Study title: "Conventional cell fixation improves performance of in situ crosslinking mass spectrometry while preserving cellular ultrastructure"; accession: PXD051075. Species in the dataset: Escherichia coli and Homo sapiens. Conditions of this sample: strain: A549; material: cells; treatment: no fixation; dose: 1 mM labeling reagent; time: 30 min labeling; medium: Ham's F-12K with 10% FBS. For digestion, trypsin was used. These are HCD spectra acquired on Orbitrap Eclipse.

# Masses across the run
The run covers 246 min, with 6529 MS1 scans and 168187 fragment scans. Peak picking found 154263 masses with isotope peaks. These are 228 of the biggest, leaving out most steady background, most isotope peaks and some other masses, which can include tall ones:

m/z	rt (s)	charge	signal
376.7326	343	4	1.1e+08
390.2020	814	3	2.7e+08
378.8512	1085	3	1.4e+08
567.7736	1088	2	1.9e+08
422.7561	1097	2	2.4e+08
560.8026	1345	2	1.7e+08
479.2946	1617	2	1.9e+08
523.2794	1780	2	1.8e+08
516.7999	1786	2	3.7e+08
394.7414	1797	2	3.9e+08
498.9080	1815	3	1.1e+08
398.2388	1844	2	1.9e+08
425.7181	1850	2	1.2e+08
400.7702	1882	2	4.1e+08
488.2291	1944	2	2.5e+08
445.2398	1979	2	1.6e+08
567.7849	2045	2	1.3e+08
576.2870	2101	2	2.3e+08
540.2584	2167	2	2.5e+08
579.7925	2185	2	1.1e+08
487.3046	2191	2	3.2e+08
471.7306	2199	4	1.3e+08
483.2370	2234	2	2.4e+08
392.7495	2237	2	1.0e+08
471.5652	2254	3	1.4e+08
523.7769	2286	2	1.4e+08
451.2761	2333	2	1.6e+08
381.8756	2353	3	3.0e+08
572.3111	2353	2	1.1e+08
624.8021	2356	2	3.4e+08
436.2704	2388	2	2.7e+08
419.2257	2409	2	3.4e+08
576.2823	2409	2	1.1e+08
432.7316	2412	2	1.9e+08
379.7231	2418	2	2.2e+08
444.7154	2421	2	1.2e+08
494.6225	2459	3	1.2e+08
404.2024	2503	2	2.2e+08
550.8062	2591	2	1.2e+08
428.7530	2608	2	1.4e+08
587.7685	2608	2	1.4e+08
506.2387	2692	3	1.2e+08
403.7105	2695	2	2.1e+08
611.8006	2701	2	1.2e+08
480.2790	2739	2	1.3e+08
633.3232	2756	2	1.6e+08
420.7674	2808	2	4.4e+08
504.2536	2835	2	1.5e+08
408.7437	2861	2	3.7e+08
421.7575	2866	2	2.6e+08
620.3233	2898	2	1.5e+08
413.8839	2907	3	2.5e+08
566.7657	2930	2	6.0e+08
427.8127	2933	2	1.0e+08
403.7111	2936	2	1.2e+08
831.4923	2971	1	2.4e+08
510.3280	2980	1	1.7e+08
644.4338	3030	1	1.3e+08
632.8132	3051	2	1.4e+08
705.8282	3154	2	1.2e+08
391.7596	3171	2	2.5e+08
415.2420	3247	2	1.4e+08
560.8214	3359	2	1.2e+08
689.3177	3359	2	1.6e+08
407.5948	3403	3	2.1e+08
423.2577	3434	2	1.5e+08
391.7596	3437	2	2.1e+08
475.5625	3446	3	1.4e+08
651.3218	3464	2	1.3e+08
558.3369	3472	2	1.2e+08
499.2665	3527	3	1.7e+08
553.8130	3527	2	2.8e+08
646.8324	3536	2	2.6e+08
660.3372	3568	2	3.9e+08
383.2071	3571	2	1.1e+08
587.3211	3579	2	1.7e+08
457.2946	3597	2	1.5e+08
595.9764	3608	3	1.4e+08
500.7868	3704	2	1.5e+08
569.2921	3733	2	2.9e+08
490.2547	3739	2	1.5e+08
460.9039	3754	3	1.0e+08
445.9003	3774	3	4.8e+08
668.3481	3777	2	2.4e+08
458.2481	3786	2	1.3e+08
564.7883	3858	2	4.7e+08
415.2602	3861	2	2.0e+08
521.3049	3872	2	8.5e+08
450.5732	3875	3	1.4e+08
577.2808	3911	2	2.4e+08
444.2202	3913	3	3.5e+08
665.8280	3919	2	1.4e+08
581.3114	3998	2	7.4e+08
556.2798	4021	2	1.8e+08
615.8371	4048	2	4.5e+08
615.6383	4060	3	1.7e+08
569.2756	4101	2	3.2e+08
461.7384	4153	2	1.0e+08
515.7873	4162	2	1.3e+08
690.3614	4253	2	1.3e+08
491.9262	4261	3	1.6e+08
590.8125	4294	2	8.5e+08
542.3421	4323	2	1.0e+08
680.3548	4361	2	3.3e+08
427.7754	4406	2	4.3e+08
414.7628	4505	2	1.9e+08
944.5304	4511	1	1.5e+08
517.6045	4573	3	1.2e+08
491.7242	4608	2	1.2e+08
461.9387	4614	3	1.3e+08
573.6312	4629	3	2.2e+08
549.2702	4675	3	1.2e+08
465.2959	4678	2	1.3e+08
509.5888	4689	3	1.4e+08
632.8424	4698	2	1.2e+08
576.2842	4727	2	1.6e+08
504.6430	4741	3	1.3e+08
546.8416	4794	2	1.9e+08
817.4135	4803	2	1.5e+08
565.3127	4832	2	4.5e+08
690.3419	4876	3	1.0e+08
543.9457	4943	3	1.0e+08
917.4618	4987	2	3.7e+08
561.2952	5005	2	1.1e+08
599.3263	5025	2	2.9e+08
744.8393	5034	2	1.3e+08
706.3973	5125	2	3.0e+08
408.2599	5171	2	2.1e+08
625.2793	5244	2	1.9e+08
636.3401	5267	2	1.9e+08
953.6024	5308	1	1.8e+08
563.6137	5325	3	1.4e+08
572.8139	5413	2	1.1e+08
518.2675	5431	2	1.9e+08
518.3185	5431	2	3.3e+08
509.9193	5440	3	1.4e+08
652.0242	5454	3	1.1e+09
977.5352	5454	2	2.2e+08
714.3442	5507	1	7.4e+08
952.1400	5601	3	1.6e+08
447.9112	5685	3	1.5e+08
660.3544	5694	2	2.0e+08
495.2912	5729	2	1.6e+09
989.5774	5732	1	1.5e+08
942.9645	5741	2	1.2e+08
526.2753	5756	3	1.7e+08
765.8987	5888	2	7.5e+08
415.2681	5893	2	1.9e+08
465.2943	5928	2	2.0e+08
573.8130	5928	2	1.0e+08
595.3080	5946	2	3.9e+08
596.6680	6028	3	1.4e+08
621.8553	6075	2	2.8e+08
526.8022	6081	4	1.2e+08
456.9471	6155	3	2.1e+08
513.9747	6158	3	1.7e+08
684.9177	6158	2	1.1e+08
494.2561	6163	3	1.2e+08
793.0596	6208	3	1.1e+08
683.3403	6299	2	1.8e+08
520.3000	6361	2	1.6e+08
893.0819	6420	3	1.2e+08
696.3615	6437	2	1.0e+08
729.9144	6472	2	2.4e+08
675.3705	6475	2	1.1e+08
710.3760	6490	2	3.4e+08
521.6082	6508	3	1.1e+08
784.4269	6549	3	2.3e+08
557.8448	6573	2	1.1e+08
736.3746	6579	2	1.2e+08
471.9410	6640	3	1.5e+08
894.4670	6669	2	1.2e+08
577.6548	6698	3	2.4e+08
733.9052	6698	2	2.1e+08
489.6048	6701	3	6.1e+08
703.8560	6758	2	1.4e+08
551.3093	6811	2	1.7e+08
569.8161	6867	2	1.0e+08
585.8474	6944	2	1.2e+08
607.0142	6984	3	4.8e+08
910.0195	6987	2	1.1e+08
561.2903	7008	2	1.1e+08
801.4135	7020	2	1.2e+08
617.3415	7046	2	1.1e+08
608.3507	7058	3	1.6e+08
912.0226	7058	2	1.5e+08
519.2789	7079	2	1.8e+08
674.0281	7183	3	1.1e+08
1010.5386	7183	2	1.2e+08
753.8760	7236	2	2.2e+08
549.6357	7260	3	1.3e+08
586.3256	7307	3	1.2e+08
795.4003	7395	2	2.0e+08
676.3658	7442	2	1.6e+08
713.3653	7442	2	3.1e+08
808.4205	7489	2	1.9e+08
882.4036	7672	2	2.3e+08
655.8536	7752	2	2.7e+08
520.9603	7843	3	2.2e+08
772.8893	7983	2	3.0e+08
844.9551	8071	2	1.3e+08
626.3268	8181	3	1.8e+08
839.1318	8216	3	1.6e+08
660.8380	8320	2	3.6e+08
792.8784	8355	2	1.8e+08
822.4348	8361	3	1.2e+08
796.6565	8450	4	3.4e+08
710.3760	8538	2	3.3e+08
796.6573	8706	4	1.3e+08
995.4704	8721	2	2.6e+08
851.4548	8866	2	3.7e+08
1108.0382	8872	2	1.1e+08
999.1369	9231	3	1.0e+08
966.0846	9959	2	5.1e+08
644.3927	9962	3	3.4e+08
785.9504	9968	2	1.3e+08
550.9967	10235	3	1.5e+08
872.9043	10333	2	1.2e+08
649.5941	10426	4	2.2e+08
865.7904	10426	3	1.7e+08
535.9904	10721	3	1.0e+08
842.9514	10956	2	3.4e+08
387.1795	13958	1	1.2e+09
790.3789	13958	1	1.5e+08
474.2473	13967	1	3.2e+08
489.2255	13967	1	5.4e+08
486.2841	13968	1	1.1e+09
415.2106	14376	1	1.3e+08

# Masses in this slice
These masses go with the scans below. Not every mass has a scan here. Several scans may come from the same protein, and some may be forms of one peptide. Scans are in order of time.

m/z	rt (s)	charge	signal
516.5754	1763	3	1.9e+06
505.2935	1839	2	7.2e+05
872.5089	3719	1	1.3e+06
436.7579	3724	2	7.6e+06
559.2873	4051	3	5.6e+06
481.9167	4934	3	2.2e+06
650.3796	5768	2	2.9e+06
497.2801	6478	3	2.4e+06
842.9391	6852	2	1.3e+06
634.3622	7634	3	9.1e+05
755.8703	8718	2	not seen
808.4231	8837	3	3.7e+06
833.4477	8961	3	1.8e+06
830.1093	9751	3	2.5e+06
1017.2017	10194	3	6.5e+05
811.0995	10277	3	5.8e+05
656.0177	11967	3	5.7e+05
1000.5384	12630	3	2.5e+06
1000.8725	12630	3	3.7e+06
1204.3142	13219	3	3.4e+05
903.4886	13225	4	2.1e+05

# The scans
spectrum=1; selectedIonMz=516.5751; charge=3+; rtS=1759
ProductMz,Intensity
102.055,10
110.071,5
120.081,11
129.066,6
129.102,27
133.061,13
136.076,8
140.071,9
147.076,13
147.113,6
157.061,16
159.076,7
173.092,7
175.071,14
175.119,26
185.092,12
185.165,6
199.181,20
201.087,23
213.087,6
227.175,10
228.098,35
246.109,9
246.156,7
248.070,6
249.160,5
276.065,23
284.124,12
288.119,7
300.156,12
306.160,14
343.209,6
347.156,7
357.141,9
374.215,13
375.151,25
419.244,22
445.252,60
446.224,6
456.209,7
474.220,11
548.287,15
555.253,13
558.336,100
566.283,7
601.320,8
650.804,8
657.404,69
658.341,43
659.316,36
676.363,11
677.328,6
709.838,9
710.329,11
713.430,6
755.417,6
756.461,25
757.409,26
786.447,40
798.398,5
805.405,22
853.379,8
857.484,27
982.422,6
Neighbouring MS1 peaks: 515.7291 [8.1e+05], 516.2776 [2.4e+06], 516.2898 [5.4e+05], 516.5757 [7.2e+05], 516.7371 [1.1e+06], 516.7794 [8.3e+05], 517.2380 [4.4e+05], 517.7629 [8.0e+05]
Interpretation: ETGERPSNEEIMR - 99%
Source protein: Mitochondrial proton/calcium exchanger protein (LETM1, O95202)
Matched peaks:
a1+ 102.06
y1+ 175.12
b2-H2O+ 213.09
b3+ 288.12
y2+ 306.16
y3+ 419.24
y4+ 548.29
b5-H2O+ 555.25
y9++ 566.28
y11-NH3++ 650.80
y11++ 659.32
y5+ 677.33
y12++ 709.84
b8-H2O+ 853.38
b9-H2O+ 982.42
Probably mixed in: SSAEVIAQAR [z=2] - b2+ 175.07, b3+ 246.11, y2+ 246.16, y3+ 374.22, b4+ 375.15, y4+ 445.25, b5+ 474.22, y5+ 558.34, y6+ 657.40, b7+ 658.34, y7+ 786.45, y8+ 857.48

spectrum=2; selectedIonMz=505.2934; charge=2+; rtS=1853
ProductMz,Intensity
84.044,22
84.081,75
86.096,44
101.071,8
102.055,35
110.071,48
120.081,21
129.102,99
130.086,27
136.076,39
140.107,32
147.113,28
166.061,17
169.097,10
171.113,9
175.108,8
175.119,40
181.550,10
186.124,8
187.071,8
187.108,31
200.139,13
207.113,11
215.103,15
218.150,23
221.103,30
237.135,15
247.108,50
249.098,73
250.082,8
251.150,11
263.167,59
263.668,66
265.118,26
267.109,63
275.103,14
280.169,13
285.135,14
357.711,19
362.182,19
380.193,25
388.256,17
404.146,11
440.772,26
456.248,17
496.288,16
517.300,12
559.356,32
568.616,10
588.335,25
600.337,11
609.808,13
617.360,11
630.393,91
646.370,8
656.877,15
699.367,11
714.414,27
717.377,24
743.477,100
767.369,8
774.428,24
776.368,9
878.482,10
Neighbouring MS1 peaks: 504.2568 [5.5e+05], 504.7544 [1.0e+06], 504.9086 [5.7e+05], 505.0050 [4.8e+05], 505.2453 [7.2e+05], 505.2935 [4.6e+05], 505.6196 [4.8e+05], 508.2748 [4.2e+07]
Interpretation: EHLLQTLR - 99%
Source protein: Macrophage toxin (Z0250, A0A9Q7EEV5, Escherichia coli)
Matched peaks:
immonium E-H2O 84.04
immonium L/I 86.10
immonium Q 101.07
a1+ 102.06
immonium H 110.07
y1+ 175.12
b2-H2O+ 249.10
b2+ 267.11
b3-H2O+ 362.18
b3+ 380.19
y7++ 440.77
parent-H2O++ 496.29
y5+ 630.39
y6+ 743.48

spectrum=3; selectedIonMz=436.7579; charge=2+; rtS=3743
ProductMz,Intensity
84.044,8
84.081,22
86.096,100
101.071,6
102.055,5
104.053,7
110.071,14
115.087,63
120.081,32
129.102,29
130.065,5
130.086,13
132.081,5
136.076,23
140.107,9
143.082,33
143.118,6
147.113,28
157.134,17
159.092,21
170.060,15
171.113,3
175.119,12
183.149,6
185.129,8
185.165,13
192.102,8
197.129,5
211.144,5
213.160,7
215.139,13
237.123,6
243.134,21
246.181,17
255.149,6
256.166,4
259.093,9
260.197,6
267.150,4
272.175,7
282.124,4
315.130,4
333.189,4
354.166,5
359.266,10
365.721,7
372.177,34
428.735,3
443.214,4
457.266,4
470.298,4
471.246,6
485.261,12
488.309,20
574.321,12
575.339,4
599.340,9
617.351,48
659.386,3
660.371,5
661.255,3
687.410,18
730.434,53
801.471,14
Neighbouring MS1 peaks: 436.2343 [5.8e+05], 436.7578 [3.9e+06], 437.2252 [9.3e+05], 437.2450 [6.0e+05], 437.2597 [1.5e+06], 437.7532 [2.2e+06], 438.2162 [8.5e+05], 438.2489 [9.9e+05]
Interpretation: AALEELVK - 99%
Source protein: Histidine--tRNA ligase, cytoplasmic (HARS1, P12081)
Matched peaks:
immonium E-H2O 84.04
immonium K-NH3 84.08
immonium L/I 86.10
immonium E 102.06
a2+ 115.09
y1-H2O+ 129.10
y1-NH3+ 130.09
b2+ 143.08
y1+ 147.11
int(AL-CO) 157.13
int(AL) 185.13
int(LV-CO) 185.17
int(LV) 213.16
int(LE-CO) 215.14
int(LE) 243.13
y2+ 246.18
b3+ 256.17
int(EE) 259.09
int(LEE-H2O) 354.17
y3+ 359.27
y6++ 365.72
int(LEE) 372.18
int(ALEE) 443.21
y4-H2O+ 470.30
int(EELV) 471.25
int(LEEL) 485.26
y4+ 488.31
y5-H2O+ 599.34
y5+ 617.35
y6+ 730.43
y7+ 801.47

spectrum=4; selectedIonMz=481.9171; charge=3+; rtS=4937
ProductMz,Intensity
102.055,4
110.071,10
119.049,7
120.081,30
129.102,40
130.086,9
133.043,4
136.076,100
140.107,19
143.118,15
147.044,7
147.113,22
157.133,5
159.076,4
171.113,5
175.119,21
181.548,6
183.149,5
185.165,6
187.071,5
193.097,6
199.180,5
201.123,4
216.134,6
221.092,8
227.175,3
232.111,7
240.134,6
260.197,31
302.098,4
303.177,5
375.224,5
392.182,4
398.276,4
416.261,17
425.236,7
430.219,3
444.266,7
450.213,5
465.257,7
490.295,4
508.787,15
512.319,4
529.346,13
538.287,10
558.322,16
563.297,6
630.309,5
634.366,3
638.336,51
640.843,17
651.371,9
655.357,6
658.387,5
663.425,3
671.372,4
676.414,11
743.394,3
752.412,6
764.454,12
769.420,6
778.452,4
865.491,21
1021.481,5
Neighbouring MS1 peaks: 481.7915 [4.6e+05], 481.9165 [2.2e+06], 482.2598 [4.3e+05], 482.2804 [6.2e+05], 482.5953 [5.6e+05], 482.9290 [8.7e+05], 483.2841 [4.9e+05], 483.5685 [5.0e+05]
Interpretation: YGEDSKLIYDLK - 99%
Source protein: Histidine--tRNA ligase, cytoplasmic (HARS1, P12081)
Matched peaks:
immonium E 102.06
y1-H2O+ 129.10
y1-NH3+ 130.09
immonium Y 136.08
y1+ 147.11
a2+ 193.10
b2+ 221.09
y2+ 260.20
int(GED) 302.10
y3+ 375.22
int(IYD) 392.18
y8++ 490.30
y4+ 538.29
y11++ 640.84
y5+ 651.37
y6+ 764.45

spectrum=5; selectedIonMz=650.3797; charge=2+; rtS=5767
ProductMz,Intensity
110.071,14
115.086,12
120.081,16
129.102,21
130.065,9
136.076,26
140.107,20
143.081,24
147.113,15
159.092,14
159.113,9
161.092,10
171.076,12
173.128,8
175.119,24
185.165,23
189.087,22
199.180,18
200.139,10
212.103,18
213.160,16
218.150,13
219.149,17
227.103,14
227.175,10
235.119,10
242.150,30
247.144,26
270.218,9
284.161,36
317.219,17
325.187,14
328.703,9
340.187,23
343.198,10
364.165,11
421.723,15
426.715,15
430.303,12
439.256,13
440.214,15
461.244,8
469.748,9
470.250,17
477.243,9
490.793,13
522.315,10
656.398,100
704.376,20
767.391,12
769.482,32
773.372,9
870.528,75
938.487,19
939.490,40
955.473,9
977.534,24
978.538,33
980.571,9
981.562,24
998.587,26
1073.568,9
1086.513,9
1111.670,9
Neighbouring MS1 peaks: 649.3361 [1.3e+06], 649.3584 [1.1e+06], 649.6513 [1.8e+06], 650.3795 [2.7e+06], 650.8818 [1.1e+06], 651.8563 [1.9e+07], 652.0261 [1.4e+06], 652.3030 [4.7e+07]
Interpretation: STLQTLPEIVAK - 99%
Source protein: Mitochondrial proton/calcium exchanger protein (LETM1, O95202)
Matched peaks:
y1-H2O+ 129.10
y1+ 147.11
a2+ 161.09
b2-H2O+ 171.08
b2+ 189.09
y2-H2O+ 200.14
y2+ 218.15
b3-H2O+ 284.16
y3+ 317.22
int(TLQ-H2O) 325.19
y6++ 328.70
int(LPE) 340.19
int(TLQ) 343.20
y4+ 430.30
int(PEIV) 439.26
y9-H2O++ 490.79
y6+ 656.40
y7+ 769.48
y8+ 870.53
y9-H2O+ 980.57
y9-NH3+ 981.56
y9+ 998.59
y10+ 1111.67

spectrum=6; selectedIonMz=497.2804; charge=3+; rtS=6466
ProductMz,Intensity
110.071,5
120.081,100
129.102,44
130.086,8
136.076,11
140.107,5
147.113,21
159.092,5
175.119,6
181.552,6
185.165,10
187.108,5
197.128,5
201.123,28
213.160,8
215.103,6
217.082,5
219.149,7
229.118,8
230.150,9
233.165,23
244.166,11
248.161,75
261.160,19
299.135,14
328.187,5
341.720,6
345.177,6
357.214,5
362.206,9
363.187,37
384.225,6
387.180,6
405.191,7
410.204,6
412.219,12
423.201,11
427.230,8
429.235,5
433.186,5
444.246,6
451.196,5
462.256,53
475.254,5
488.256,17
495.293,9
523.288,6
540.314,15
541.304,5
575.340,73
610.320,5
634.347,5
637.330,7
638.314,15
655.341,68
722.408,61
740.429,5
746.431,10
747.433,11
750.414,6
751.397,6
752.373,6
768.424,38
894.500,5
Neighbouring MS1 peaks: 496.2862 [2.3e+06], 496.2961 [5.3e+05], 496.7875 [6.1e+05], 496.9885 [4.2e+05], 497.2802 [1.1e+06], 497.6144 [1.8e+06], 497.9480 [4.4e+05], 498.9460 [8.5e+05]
Interpretation: DLKPSNIFLVDTK - 99%
Source protein: Interferon-induced, double-stranded RNA-activated protein kinase (EIF2AK2, P19525)
Matched peaks:
immonium F 120.08
y1-H2O+ 129.10
y1-NH3+ 130.09
y1+ 147.11
int(LV-CO) 185.17
int(VD-CO) 187.11
a2+ 201.12
int(LV) 213.16
int(VD) 215.10
int(DT) 217.08
b2+ 229.12
y2-H2O+ 230.15
int(IF-CO) 233.17
y2+ 248.16
int(IF) 261.16
int(PSN) 299.14
int(LVD) 328.19
y3-H2O+ 345.18
b3+ 357.21
y3+ 363.19
int(PSNI) 412.22
int(KPSN) 427.23
int(LVDT) 429.24
y4-H2O+ 444.25
y4+ 462.26
int(FLVD) 475.25
b5-H2O+ 523.29
b5+ 541.30
y5+ 575.34
b6-H2O+ 637.33
b6-NH3+ 638.31
b6+ 655.34
y6+ 722.41
a7+ 740.43
b7-H2O+ 750.41
b7-NH3+ 751.40
b7+ 768.42

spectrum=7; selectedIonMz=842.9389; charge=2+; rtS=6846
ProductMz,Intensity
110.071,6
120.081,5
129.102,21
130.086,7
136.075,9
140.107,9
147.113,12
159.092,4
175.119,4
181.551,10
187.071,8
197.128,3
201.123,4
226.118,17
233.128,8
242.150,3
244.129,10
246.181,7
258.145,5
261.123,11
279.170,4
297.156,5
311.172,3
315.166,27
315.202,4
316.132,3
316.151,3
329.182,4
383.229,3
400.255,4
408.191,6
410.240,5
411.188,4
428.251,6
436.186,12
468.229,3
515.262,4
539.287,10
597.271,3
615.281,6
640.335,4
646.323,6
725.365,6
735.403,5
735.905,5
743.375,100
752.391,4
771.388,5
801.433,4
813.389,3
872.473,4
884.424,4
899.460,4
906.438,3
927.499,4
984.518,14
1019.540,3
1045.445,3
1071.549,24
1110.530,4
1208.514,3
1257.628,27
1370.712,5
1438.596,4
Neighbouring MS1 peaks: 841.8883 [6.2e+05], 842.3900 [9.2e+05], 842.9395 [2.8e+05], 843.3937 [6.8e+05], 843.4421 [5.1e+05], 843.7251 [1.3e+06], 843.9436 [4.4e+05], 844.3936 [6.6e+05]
Interpretation: GSVAIWSGK[Propionyl]PPIC[Carbamidomethyl]EK - 90%
Source protein: Membrane cofactor protein (CD46, P15529)
Matched peaks:
y1-H2O+ 129.10
y1-NH3+ 130.09
y1+ 147.11
immonium W 159.09
b3-H2O+ 226.12
int(GK[Propionyl]) 242.15
b3+ 244.13
y2-H2O+ 258.15
b4-H2O+ 297.16
int(SGK[Propionyl]-H2O) 311.17
b4+ 315.17
int(SGK[Propionyl]) 329.18
a5+ 400.26
b5-H2O+ 410.24
b5+ 428.25
y3+ 436.19
int(PPIC[Carbamidomethyl]) 468.23
int(WSGK[Propionyl]) 515.26
int(PPIC[Carbamidomethyl]E) 597.27
y5+ 646.32
y6-H2O+ 725.37
y6+ 743.38
y7+ 927.50
y8+ 984.52
y9+ 1071.55
y10+ 1257.63
y11+ 1370.71

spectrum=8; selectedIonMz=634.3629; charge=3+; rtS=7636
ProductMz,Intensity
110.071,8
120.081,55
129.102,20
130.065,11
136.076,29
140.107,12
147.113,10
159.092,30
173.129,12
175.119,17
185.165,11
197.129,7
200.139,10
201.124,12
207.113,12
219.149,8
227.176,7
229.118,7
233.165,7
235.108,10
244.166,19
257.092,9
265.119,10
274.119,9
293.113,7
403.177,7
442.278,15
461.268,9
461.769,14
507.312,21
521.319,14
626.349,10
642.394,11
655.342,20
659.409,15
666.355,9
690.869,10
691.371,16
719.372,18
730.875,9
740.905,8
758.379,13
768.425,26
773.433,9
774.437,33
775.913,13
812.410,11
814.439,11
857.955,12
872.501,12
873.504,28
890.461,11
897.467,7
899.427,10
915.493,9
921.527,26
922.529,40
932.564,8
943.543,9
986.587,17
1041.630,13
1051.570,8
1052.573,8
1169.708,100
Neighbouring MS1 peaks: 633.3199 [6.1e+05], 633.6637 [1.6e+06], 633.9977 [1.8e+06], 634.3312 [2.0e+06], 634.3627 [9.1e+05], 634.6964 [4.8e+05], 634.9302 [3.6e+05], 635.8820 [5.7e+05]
Against scan 6, the neutral mass is about 411.25 Da heavier. Shared peaks include that scan's b2+, b6+, b7+ and y1+. Moved by the same mass: that scan's y2+ to 659.41 (y5+ here), y3+ to 774.44 (y6+ here), y4+ to 873.50 (y7+ here), y5+ to 986.59 (y8+ here).
Interpretation: DLKPSNIFLVDTK[Propionyl]QVK - 90%
Source protein: Interferon-induced, double-stranded RNA-activated protein kinase (EIF2AK2, P19525)
Matched peaks:
immonium F 120.08
y1-H2O+ 129.10
y1+ 147.11
a2+ 201.12
b2+ 229.12
b6+ 655.34
y5+ 659.41
b7+ 768.43
y6+ 774.44
y7+ 873.50
b8+ 915.49
y8+ 986.59

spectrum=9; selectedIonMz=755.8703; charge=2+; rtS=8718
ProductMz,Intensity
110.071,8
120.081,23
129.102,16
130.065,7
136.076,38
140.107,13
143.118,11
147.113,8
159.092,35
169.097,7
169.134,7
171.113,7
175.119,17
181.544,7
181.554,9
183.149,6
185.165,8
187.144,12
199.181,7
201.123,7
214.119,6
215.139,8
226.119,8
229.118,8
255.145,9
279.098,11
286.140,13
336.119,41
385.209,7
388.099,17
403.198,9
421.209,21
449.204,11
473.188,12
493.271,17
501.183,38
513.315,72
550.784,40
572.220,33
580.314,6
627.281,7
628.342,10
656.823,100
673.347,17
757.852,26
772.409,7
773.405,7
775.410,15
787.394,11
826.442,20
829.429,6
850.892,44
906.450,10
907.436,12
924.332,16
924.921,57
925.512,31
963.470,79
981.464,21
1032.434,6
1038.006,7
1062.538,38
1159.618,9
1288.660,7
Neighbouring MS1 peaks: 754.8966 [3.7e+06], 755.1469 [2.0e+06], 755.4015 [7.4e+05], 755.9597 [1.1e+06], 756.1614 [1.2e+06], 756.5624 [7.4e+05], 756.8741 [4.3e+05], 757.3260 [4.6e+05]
Interpretation: YDGLVGMFDPK[Propionyl]GR - 90%
Source protein: Histidine--tRNA ligase, cytoplasmic (HARS1, P12081)
Matched peaks:
immonium F 120.08
immonium Y 136.08
y1+ 175.12
b2+ 279.10
int(DGL) 286.14
b3+ 336.12
int(DGLV) 385.21
a4+ 421.21
b4+ 449.20
y4+ 513.32
y5+ 628.34
y6+ 775.41
y7+ 906.45
y8+ 963.47
y9+ 1062.54

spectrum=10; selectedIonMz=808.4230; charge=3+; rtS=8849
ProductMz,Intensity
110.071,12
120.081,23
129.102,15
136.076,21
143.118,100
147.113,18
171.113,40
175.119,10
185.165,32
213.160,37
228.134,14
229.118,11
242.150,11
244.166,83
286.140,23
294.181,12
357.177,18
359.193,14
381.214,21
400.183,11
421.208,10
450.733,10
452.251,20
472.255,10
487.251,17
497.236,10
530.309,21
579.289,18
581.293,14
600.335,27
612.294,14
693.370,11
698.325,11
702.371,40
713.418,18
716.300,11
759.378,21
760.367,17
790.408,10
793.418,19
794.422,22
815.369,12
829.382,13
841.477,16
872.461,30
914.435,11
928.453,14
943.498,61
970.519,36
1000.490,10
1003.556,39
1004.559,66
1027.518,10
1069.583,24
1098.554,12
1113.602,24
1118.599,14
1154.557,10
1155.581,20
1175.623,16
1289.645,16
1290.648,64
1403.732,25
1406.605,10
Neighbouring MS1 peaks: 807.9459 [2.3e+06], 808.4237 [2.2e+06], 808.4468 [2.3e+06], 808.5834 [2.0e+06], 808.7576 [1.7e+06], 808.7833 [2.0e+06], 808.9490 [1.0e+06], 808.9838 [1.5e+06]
Interpretation: IGDYVQQHGGVSLVEQLLQDPK - 99%
Source protein: Histidine--tRNA ligase, cytoplasmic (HARS1, P12081)
Matched peaks:
immonium H 110.07
y1-H2O+ 129.10
immonium Y 136.08
a2+ 143.12
y1+ 147.11
b2+ 171.11
y2+ 244.17
b3+ 286.14
int(VEQ) 357.18
y3+ 359.19
y4+ 487.25
y5+ 600.34
b12-H2O++ 612.29
y6+ 713.42
y7+ 841.48
y8+ 970.52
y9+ 1069.58
b11+ 1154.56
y21++ 1155.58

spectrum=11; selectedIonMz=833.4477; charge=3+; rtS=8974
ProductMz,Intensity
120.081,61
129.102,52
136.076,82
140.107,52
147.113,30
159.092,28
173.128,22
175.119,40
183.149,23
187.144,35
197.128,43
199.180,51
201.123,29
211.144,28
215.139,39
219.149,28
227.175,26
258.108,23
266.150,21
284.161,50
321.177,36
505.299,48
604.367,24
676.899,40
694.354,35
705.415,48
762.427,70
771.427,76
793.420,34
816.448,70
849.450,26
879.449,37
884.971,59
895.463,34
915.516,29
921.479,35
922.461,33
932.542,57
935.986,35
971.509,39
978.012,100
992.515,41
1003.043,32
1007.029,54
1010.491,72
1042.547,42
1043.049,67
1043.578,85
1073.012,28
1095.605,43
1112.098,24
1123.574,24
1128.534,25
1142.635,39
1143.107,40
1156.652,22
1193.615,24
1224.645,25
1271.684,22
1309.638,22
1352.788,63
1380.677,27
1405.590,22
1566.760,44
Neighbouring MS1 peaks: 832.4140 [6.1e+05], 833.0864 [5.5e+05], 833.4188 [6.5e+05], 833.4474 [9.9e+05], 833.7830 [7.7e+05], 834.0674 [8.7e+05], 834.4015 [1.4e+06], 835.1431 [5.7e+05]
Interpretation: LTSLAAALDENKDGK[Propionyl]VNIDDLVK - 90%
Source protein: Mitochondrial proton/calcium exchanger protein (LETM1, O95202)
Matched peaks:
y1-H2O+ 129.10
y1+ 147.11
a2+ 187.14
b2-H2O+ 197.13
b2+ 215.14
b3-H2O+ 284.16
y7+ 816.45
y15++ 879.45
y8+ 915.52
y16++ 935.99
y17++ 971.51
y18++ 1007.03
y19++ 1042.55
y19++ 13C 1043.05
y10+ 1156.65
y11+ 1271.68

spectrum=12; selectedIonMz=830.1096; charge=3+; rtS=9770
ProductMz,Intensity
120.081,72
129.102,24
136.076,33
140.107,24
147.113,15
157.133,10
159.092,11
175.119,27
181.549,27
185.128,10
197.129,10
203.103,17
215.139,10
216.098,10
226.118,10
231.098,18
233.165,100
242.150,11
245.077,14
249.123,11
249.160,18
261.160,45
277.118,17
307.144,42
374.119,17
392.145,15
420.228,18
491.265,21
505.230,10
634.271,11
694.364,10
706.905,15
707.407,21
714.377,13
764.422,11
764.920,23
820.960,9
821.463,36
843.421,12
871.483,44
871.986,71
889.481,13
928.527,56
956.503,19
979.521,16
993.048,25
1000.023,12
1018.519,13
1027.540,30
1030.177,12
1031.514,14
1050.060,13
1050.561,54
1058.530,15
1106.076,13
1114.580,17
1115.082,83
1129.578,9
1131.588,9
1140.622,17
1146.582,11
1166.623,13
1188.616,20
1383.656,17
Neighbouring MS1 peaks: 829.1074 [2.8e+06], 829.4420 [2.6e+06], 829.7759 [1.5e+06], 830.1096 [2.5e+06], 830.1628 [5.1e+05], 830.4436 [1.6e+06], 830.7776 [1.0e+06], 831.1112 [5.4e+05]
Interpretation: LFEDELTLDNLTRPQLVALC[Carbamidomethyl]K - 99%
Source protein: Mitochondrial proton/calcium exchanger protein (LETM1, O95202)
Matched peaks:
immonium F 120.08
y1-H2O+ 129.10
y1+ 147.11
a2+ 233.17
b2+ 261.16
y2+ 307.14
int(EDE) 374.12
int(FED) 392.15
y3+ 420.23
y4+ 491.27
b4+ 505.23
b5+ 634.27
y12++ 706.91
y12++ 13C 707.41
y13++ 764.42
y14++ 820.96
y15++ 871.48
y15++ 13C 871.99
y8+ 928.53
y18++ 1050.06
y19-NH3++ 1106.08
y19++ 1114.58

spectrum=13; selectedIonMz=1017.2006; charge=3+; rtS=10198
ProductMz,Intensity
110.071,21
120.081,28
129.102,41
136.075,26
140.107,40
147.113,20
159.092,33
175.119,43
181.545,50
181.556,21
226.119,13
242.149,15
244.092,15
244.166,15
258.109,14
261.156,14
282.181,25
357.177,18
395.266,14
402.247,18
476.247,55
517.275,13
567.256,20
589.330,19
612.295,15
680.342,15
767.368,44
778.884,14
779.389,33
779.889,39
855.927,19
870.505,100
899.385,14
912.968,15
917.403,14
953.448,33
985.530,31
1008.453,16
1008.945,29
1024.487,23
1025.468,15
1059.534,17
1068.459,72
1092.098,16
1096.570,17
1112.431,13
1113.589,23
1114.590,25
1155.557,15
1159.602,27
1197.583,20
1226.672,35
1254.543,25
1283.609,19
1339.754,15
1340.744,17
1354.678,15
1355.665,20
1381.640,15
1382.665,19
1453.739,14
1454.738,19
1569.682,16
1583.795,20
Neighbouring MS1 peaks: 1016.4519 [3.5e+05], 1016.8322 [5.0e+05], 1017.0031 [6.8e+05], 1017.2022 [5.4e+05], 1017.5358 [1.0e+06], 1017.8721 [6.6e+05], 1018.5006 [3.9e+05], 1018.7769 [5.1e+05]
Interpretation: IGDYVQQHGGVSLVEQLLQDPK[Propionyl]LSQNK - 40%
Source protein: Histidine--tRNA ligase, cytoplasmic (HARS1, P12081), if the peptide is right
Matched peaks:
immonium H 110.07
y1-H2O+ 129.10
immonium Y 136.08
y1+ 147.11
y2+ 261.16
int(VEQ) 357.18
int(PK[Propionyl]L) 395.27
y4+ 476.25
y5+ 589.33
b12-H2O++ 612.30
b16++ 855.93
y7+ 870.51
y8+ 985.53
y9-NH3+ 1096.57
y9+ 1113.59
y9+ 13C 1114.59
y10+ 1226.67
y11+ 1339.75
b13+ 1354.68
b14+ 1453.74
b14+ 13C 1454.74

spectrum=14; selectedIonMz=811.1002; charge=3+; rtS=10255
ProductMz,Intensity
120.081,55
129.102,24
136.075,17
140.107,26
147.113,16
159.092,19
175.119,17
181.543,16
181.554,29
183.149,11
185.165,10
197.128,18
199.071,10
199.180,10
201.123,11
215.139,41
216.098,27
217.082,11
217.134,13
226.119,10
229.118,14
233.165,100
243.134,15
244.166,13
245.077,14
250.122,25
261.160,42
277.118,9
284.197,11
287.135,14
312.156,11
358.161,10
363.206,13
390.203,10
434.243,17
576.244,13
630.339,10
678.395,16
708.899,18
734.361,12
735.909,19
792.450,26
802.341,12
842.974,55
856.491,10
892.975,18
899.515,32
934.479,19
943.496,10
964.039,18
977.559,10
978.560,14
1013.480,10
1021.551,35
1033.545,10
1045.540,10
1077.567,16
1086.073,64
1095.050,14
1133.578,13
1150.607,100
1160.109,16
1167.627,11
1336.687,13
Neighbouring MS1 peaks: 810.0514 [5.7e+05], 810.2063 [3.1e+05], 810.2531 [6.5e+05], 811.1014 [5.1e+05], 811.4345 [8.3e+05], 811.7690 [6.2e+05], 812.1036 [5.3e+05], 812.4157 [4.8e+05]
Against scan 12, the neutral mass is about 57.03 Da lighter. Recurring here: that scan's b2+ and y1+. Shifted by that mass, divided by the ion's charge: that scan's y2+ to 250.12, y3+ to 363.21, y4+ to 434.24, y12++ to 678.40, y13++ to 735.91.
Interpretation: LFEDELTLDNLTRPQLVALCK - 99%
Source protein: Mitochondrial proton/calcium exchanger protein (LETM1, O95202)
Matched peaks:
immonium F 120.08
y1-H2O+ 129.10
y1+ 147.11
int(LT-H2O) 197.13
int(LD-CO) 201.12
int(LT) 215.14
int(ED-CO) 217.08
int(PQ) 226.12
int(LD) 229.12
a2+ 233.17
int(EL) 243.13
int(ED) 245.08
y2+ 250.12
b2+ 261.16
int(FE) 277.12
int(LVA) 284.20
int(DEL) 358.16
y3+ 363.21
b3+ 390.20
y4+ 434.24
y12++ 678.40
y13++ 735.91
y14++ 792.45
y15++ 842.97
y16++ 899.52
y17++ 964.04
y18++ 1021.55
y19-NH3++ 1077.57
y19++ 1086.07
y20-H2O++ 1150.61

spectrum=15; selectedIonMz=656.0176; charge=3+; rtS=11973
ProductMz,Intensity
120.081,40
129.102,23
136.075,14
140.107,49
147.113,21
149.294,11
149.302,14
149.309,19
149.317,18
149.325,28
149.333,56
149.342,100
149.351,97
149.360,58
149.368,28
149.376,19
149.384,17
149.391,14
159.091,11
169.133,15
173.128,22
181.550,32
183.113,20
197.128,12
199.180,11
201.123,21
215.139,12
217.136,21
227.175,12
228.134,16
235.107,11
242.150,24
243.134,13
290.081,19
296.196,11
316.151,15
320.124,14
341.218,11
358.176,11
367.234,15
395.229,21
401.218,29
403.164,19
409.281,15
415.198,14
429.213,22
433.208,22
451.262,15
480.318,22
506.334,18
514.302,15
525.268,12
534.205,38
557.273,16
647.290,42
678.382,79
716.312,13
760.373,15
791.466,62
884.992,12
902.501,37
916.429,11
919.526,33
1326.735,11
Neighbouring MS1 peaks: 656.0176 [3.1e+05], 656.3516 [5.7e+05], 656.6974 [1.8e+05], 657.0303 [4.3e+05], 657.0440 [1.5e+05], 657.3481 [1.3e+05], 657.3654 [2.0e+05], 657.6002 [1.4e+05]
Interpretation: IMC[Carbamidomethyl]EILSSLQIGDFLVK - 99%
Source protein: Histidine--tRNA ligase, cytoplasmic (HARS1, P12081)
Matched peaks:
immonium F 120.08
y1-H2O+ 129.10
y1+ 147.11
a2+ 217.14
int(GDF) 320.12
int(C[Carbamidomethyl]EI) 403.16
int(IGDF) 433.21
y8-H2O++ 451.26
y4+ 506.33
b4+ 534.21
b5+ 647.29
y6+ 678.38
b6+ 760.37
y7+ 791.47
y8-NH3+ 902.50
b8-H2O+ 916.43
y8+ 919.53

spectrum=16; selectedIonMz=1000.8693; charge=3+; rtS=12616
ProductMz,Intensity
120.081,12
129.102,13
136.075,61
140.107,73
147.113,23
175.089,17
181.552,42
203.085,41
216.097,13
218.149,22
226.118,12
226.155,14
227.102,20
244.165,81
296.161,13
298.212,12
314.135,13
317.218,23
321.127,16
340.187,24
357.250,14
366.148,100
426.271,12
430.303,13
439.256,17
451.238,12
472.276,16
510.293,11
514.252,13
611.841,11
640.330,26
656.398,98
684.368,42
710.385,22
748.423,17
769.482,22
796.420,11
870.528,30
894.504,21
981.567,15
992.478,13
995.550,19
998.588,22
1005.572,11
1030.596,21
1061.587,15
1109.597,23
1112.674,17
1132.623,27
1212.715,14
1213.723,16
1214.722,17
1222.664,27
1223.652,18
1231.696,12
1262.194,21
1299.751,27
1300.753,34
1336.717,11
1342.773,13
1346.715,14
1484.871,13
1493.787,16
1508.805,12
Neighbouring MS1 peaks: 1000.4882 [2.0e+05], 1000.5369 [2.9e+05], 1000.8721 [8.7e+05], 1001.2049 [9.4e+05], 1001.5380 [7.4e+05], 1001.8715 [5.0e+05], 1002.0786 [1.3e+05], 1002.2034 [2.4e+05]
Against scan 5, this peptide measures about 1700.84 Da heavier. The peaks in common include that scan's y1+, y2+, y3+, y4+, y6+, y7+, y8+ and y9+.
Interpretation: AMYLPDTLSPADQLK[Carbamidomethyl]STLQTLPEIVAK - 90%
Source protein: Mitochondrial proton/calcium exchanger protein (LETM1, O95202)
Matched peaks:
y1-H2O+ 129.10
immonium Y 136.08
y1+ 147.11
a2+ 175.09
b2+ 203.09
y2+ 218.15
int(PDT) 314.14
y3+ 317.22
int(LPE) 340.19
b3+ 366.15
y4+ 430.30
int(PEIV) 439.26
int(PEIVA) 510.29
int(PDTLS) 514.25
y6+ 656.40
int(PADQLK[Carbamidomethyl]) 710.39
y7+ 769.48
y8+ 870.53
y9-NH3+ 981.57
b9+ 992.48
y9+ 998.59
y11+ 1212.72
y11+ 13C 1213.72
y11+ 13C2 1214.72
y12+ 1299.75
y12+ 13C 1300.75
y13+ 1484.87

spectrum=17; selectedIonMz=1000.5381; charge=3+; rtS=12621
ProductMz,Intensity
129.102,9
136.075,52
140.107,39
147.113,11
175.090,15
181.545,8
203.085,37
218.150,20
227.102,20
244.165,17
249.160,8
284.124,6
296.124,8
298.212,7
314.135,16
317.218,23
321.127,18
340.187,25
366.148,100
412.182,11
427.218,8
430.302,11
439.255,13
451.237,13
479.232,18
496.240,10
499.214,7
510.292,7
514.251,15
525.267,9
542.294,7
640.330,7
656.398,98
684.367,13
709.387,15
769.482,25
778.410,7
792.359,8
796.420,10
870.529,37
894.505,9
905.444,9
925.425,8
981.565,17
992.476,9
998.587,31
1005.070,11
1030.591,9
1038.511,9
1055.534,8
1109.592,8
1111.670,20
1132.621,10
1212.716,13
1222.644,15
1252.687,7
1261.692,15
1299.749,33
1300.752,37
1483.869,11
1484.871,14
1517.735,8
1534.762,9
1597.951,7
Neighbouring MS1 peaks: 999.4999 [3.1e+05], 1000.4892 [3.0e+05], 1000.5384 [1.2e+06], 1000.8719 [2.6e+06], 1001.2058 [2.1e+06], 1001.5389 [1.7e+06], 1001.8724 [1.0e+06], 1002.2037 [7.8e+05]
Relative to scan 16, the neutral mass is about 0.99 Da lighter. Recurring here: scan 16's y3+, y4+, y6+, y7+, y8+, y9+, y11+ and y12+. Shifted by that mass: scan 16's y13+ to 1483.87.
Interpretation: AMYLPDTLSPADQLK[Propionyl]STLQTLPEIVAK - 90%
Source protein: Mitochondrial proton/calcium exchanger protein (LETM1, O95202)
Matched peaks:
y1-H2O+ 129.10
immonium Y 136.08
y1+ 147.11
a2+ 175.09
b2+ 203.09
y2+ 218.15
int(PE) 227.10
int(PAD) 284.12
int(PDT-H2O) 296.12
int(LK[Propionyl]) 298.21
int(PDT) 314.14
y3+ 317.22
int(LPE) 340.19
b3+ 366.15
int(PADQ) 412.18
int(LPDT) 427.22
y4+ 430.30
int(PEIV) 439.26
a4+ 451.24
b4+ 479.23
int(PEIVA) 510.29
int(PDTLS) 514.25
int(PADQL) 525.27
y6+ 656.40
int(PADQLK[Propionyl]) 709.39
y7+ 769.48
b7+ 792.36
y8+ 870.53
b8+ 905.44
y9-NH3+ 981.57
b9+ 992.48
y9+ 998.59
y10+ 1111.67
y11+ 1212.72
y23-NH3++ 1252.69
y12+ 1299.75
y12+ 13C 1300.75
y13+ 1483.87
y13+ 13C 1484.87

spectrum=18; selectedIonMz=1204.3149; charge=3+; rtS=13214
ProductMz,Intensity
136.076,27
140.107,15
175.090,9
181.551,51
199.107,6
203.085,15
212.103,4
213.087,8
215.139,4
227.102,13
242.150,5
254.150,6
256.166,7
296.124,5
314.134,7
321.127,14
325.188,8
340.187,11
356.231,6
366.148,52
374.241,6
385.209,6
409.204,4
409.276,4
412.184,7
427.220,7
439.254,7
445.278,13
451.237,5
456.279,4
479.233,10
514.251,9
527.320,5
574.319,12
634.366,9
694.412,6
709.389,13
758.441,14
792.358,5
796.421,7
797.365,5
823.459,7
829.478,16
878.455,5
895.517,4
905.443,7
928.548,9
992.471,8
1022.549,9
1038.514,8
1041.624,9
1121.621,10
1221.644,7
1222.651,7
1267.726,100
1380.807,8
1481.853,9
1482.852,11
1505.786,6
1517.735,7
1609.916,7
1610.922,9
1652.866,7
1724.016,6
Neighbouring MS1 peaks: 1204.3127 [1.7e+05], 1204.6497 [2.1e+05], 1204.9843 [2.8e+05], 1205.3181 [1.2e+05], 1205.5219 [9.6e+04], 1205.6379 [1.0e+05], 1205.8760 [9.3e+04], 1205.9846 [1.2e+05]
Relative to scan 17, this peptide measures about 611.33 Da heavier. Shared peaks include scan 17's b2+, b3+, b4+, b7+, b8+ and b9+. Shifted by that mass: scan 17's y1+ to 758.44 (y6+ here), y2+ to 829.48 (y7+ here), y3+ to 928.55 (y8+ here), y4+ to 1041.62 (y9+ here), y6+ to 1267.73 (y11+ here).
Interpretation: AMYLPDTLSPADQLK[Propionyl]STLQTLPEIVAK[Propionyl]EAQVK - 85%
Source protein: Mitochondrial proton/calcium exchanger protein (LETM1, O95202)
Matched peaks:
immonium Y 136.08
a2+ 175.09
int(PE-CO) 199.11
b2+ 203.09
int(PD) 213.09
int(TL) 215.14
int(PE) 227.10
int(QL) 242.15
int(AK[Propionyl]) 256.17
int(PDT-H2O) 296.12
int(PDT) 314.13
int(LPE) 340.19
y3-H2O+ 356.23
b3+ 366.15
y3+ 374.24
int(AK[Propionyl]E) 385.21
int(PADQ) 412.18
int(LPDT) 427.22
int(PEIV) 439.25
y4+ 445.28
a4+ 451.24
int(LQTL) 456.28
b4+ 479.23
int(PDTLS) 514.25
y5+ 574.32
y11++ 634.37
int(PEIVAK[Propionyl]) 694.41
int(PADQLK[Propionyl]) 709.39
y6+ 758.44
b7+ 792.36
y7+ 829.48
b8+ 905.44
y8+ 928.55
b9+ 992.47
y9+ 1041.62
y11+ 1267.73
y12+ 1380.81
y13+ 1481.85
y13+ 13C 1482.85
y14+ 1609.92
y14+ 13C 1610.92

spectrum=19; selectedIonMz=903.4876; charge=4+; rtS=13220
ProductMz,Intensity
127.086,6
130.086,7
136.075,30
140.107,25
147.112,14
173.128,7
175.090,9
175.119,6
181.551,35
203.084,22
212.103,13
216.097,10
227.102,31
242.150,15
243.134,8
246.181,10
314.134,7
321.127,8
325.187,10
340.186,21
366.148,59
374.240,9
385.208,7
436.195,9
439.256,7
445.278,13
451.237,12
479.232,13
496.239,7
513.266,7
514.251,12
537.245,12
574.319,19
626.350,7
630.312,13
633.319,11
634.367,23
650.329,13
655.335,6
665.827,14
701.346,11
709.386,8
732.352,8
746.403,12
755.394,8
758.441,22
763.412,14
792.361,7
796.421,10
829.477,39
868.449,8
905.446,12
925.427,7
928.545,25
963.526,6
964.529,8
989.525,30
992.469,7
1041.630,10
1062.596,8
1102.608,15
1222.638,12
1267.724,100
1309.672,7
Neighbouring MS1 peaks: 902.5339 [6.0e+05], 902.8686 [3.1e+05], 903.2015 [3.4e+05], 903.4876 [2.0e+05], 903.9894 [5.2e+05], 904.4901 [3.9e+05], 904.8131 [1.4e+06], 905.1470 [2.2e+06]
Same neutral mass as scan 18, in a different charge state and at about the same time. Recurring here: that scan's y4+, y5+, y6+, y7+, y8+, y9+, y11+ and y11++.
Interpretation: AMYLPDTLSPADQLK[Propionyl]STLQTLPEIVAK[Propionyl]EAQVK - 85%
Source protein: Mitochondrial proton/calcium exchanger protein (LETM1, O95202)
Matched peaks:
y1-NH3+ 130.09
immonium Y 136.08
y1+ 147.11
a2+ 175.09
b2+ 203.08
int(PE) 227.10
int(QL) 242.15
int(EI) 243.13
y2+ 246.18
int(PDT) 314.13
int(LPE) 340.19
b3+ 366.15
y3+ 374.24
int(AK[Propionyl]E) 385.21
int(PEIV) 439.26
y4+ 445.28
a4+ 451.24
b4+ 479.23
int(K[Propionyl]EAQ) 513.27
int(PDTLS) 514.25
y5+ 574.32
y11++ 634.37
int(PADQLK[Propionyl]) 709.39
y6+ 758.44
b7+ 792.36
y7+ 829.48
b8+ 905.45
y8+ 928.55
b9+ 992.47
y9+ 1041.63
y11+ 1267.72

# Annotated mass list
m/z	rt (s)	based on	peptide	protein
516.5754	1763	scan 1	ETGERPSNEEIMR	LETM1
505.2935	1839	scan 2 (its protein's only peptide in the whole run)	EHLLQTLR	Macrophage toxin (A0A9Q7EEV5) (rests on one peptide)
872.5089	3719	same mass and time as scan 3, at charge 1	AALEELVK	HARS1
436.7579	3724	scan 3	AALEELVK	HARS1
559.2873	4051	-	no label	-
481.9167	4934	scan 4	YGEDSKLIYDLK	HARS1
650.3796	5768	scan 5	STLQTLPEIVAK	LETM1
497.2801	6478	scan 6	DLKPSNIFLVDTK	EIF2AK2
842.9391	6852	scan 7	GSVAIWSGK[Propionyl]PPIC[Carbamidomethyl]EK	CD46
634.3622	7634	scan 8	DLKPSNIFLVDTK[Propionyl]QVK	EIF2AK2
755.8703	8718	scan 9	YDGLVGMFDPK[Propionyl]GR	HARS1
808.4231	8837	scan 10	IGDYVQQHGGVSLVEQLLQDPK	HARS1
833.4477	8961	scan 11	LTSLAAALDENKDGK[Propionyl]VNIDDLVK	LETM1
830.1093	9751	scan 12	LFEDELTLDNLTRPQLVALC[Carbamidomethyl]K	LETM1
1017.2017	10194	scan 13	IGDYVQQHGGVSLVEQLLQDPK[Propionyl]LSQNK (only a guess)	HARS1, if the peptide is right
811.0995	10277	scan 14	LFEDELTLDNLTRPQLVALCK	LETM1
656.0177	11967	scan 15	IMC[Carbamidomethyl]EILSSLQIGDFLVK	HARS1
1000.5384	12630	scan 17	AMYLPDTLSPADQLK[Propionyl]STLQTLPEIVAK	LETM1
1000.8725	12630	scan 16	AMYLPDTLSPADQLK[Carbamidomethyl]STLQTLPEIVAK	LETM1
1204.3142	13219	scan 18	AMYLPDTLSPADQLK[Propionyl]STLQTLPEIVAK[Propionyl]EAQVK	LETM1
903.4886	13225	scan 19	AMYLPDTLSPADQLK[Propionyl]STLQTLPEIVAK[Propionyl]EAQVK	LETM1

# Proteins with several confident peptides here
- Scans 1, 5, 11, 12, 14, 16, 17, 18 and 19: 6 peptides of Mitochondrial proton/calcium exchanger protein (LETM1, O95202). These scans cover residues 295-307, 311-331, 420-451 and 668-690 of its 739 residues.
- Scans 3, 4, 9, 10 and 15: 5 peptides of Histidine--tRNA ligase, cytoplasmic (HARS1, P12081). These scans cover residues 5-12, 107-118, 194-210, 267-288 and 363-375 of its 509 residues. Scan 13 may belong here too.
- Scans 6 and 8: 2 peptides of Interferon-induced, double-stranded RNA-activated protein kinase (EIF2AK2, P19525). These scans cover residues 414-429 of its 551 residues.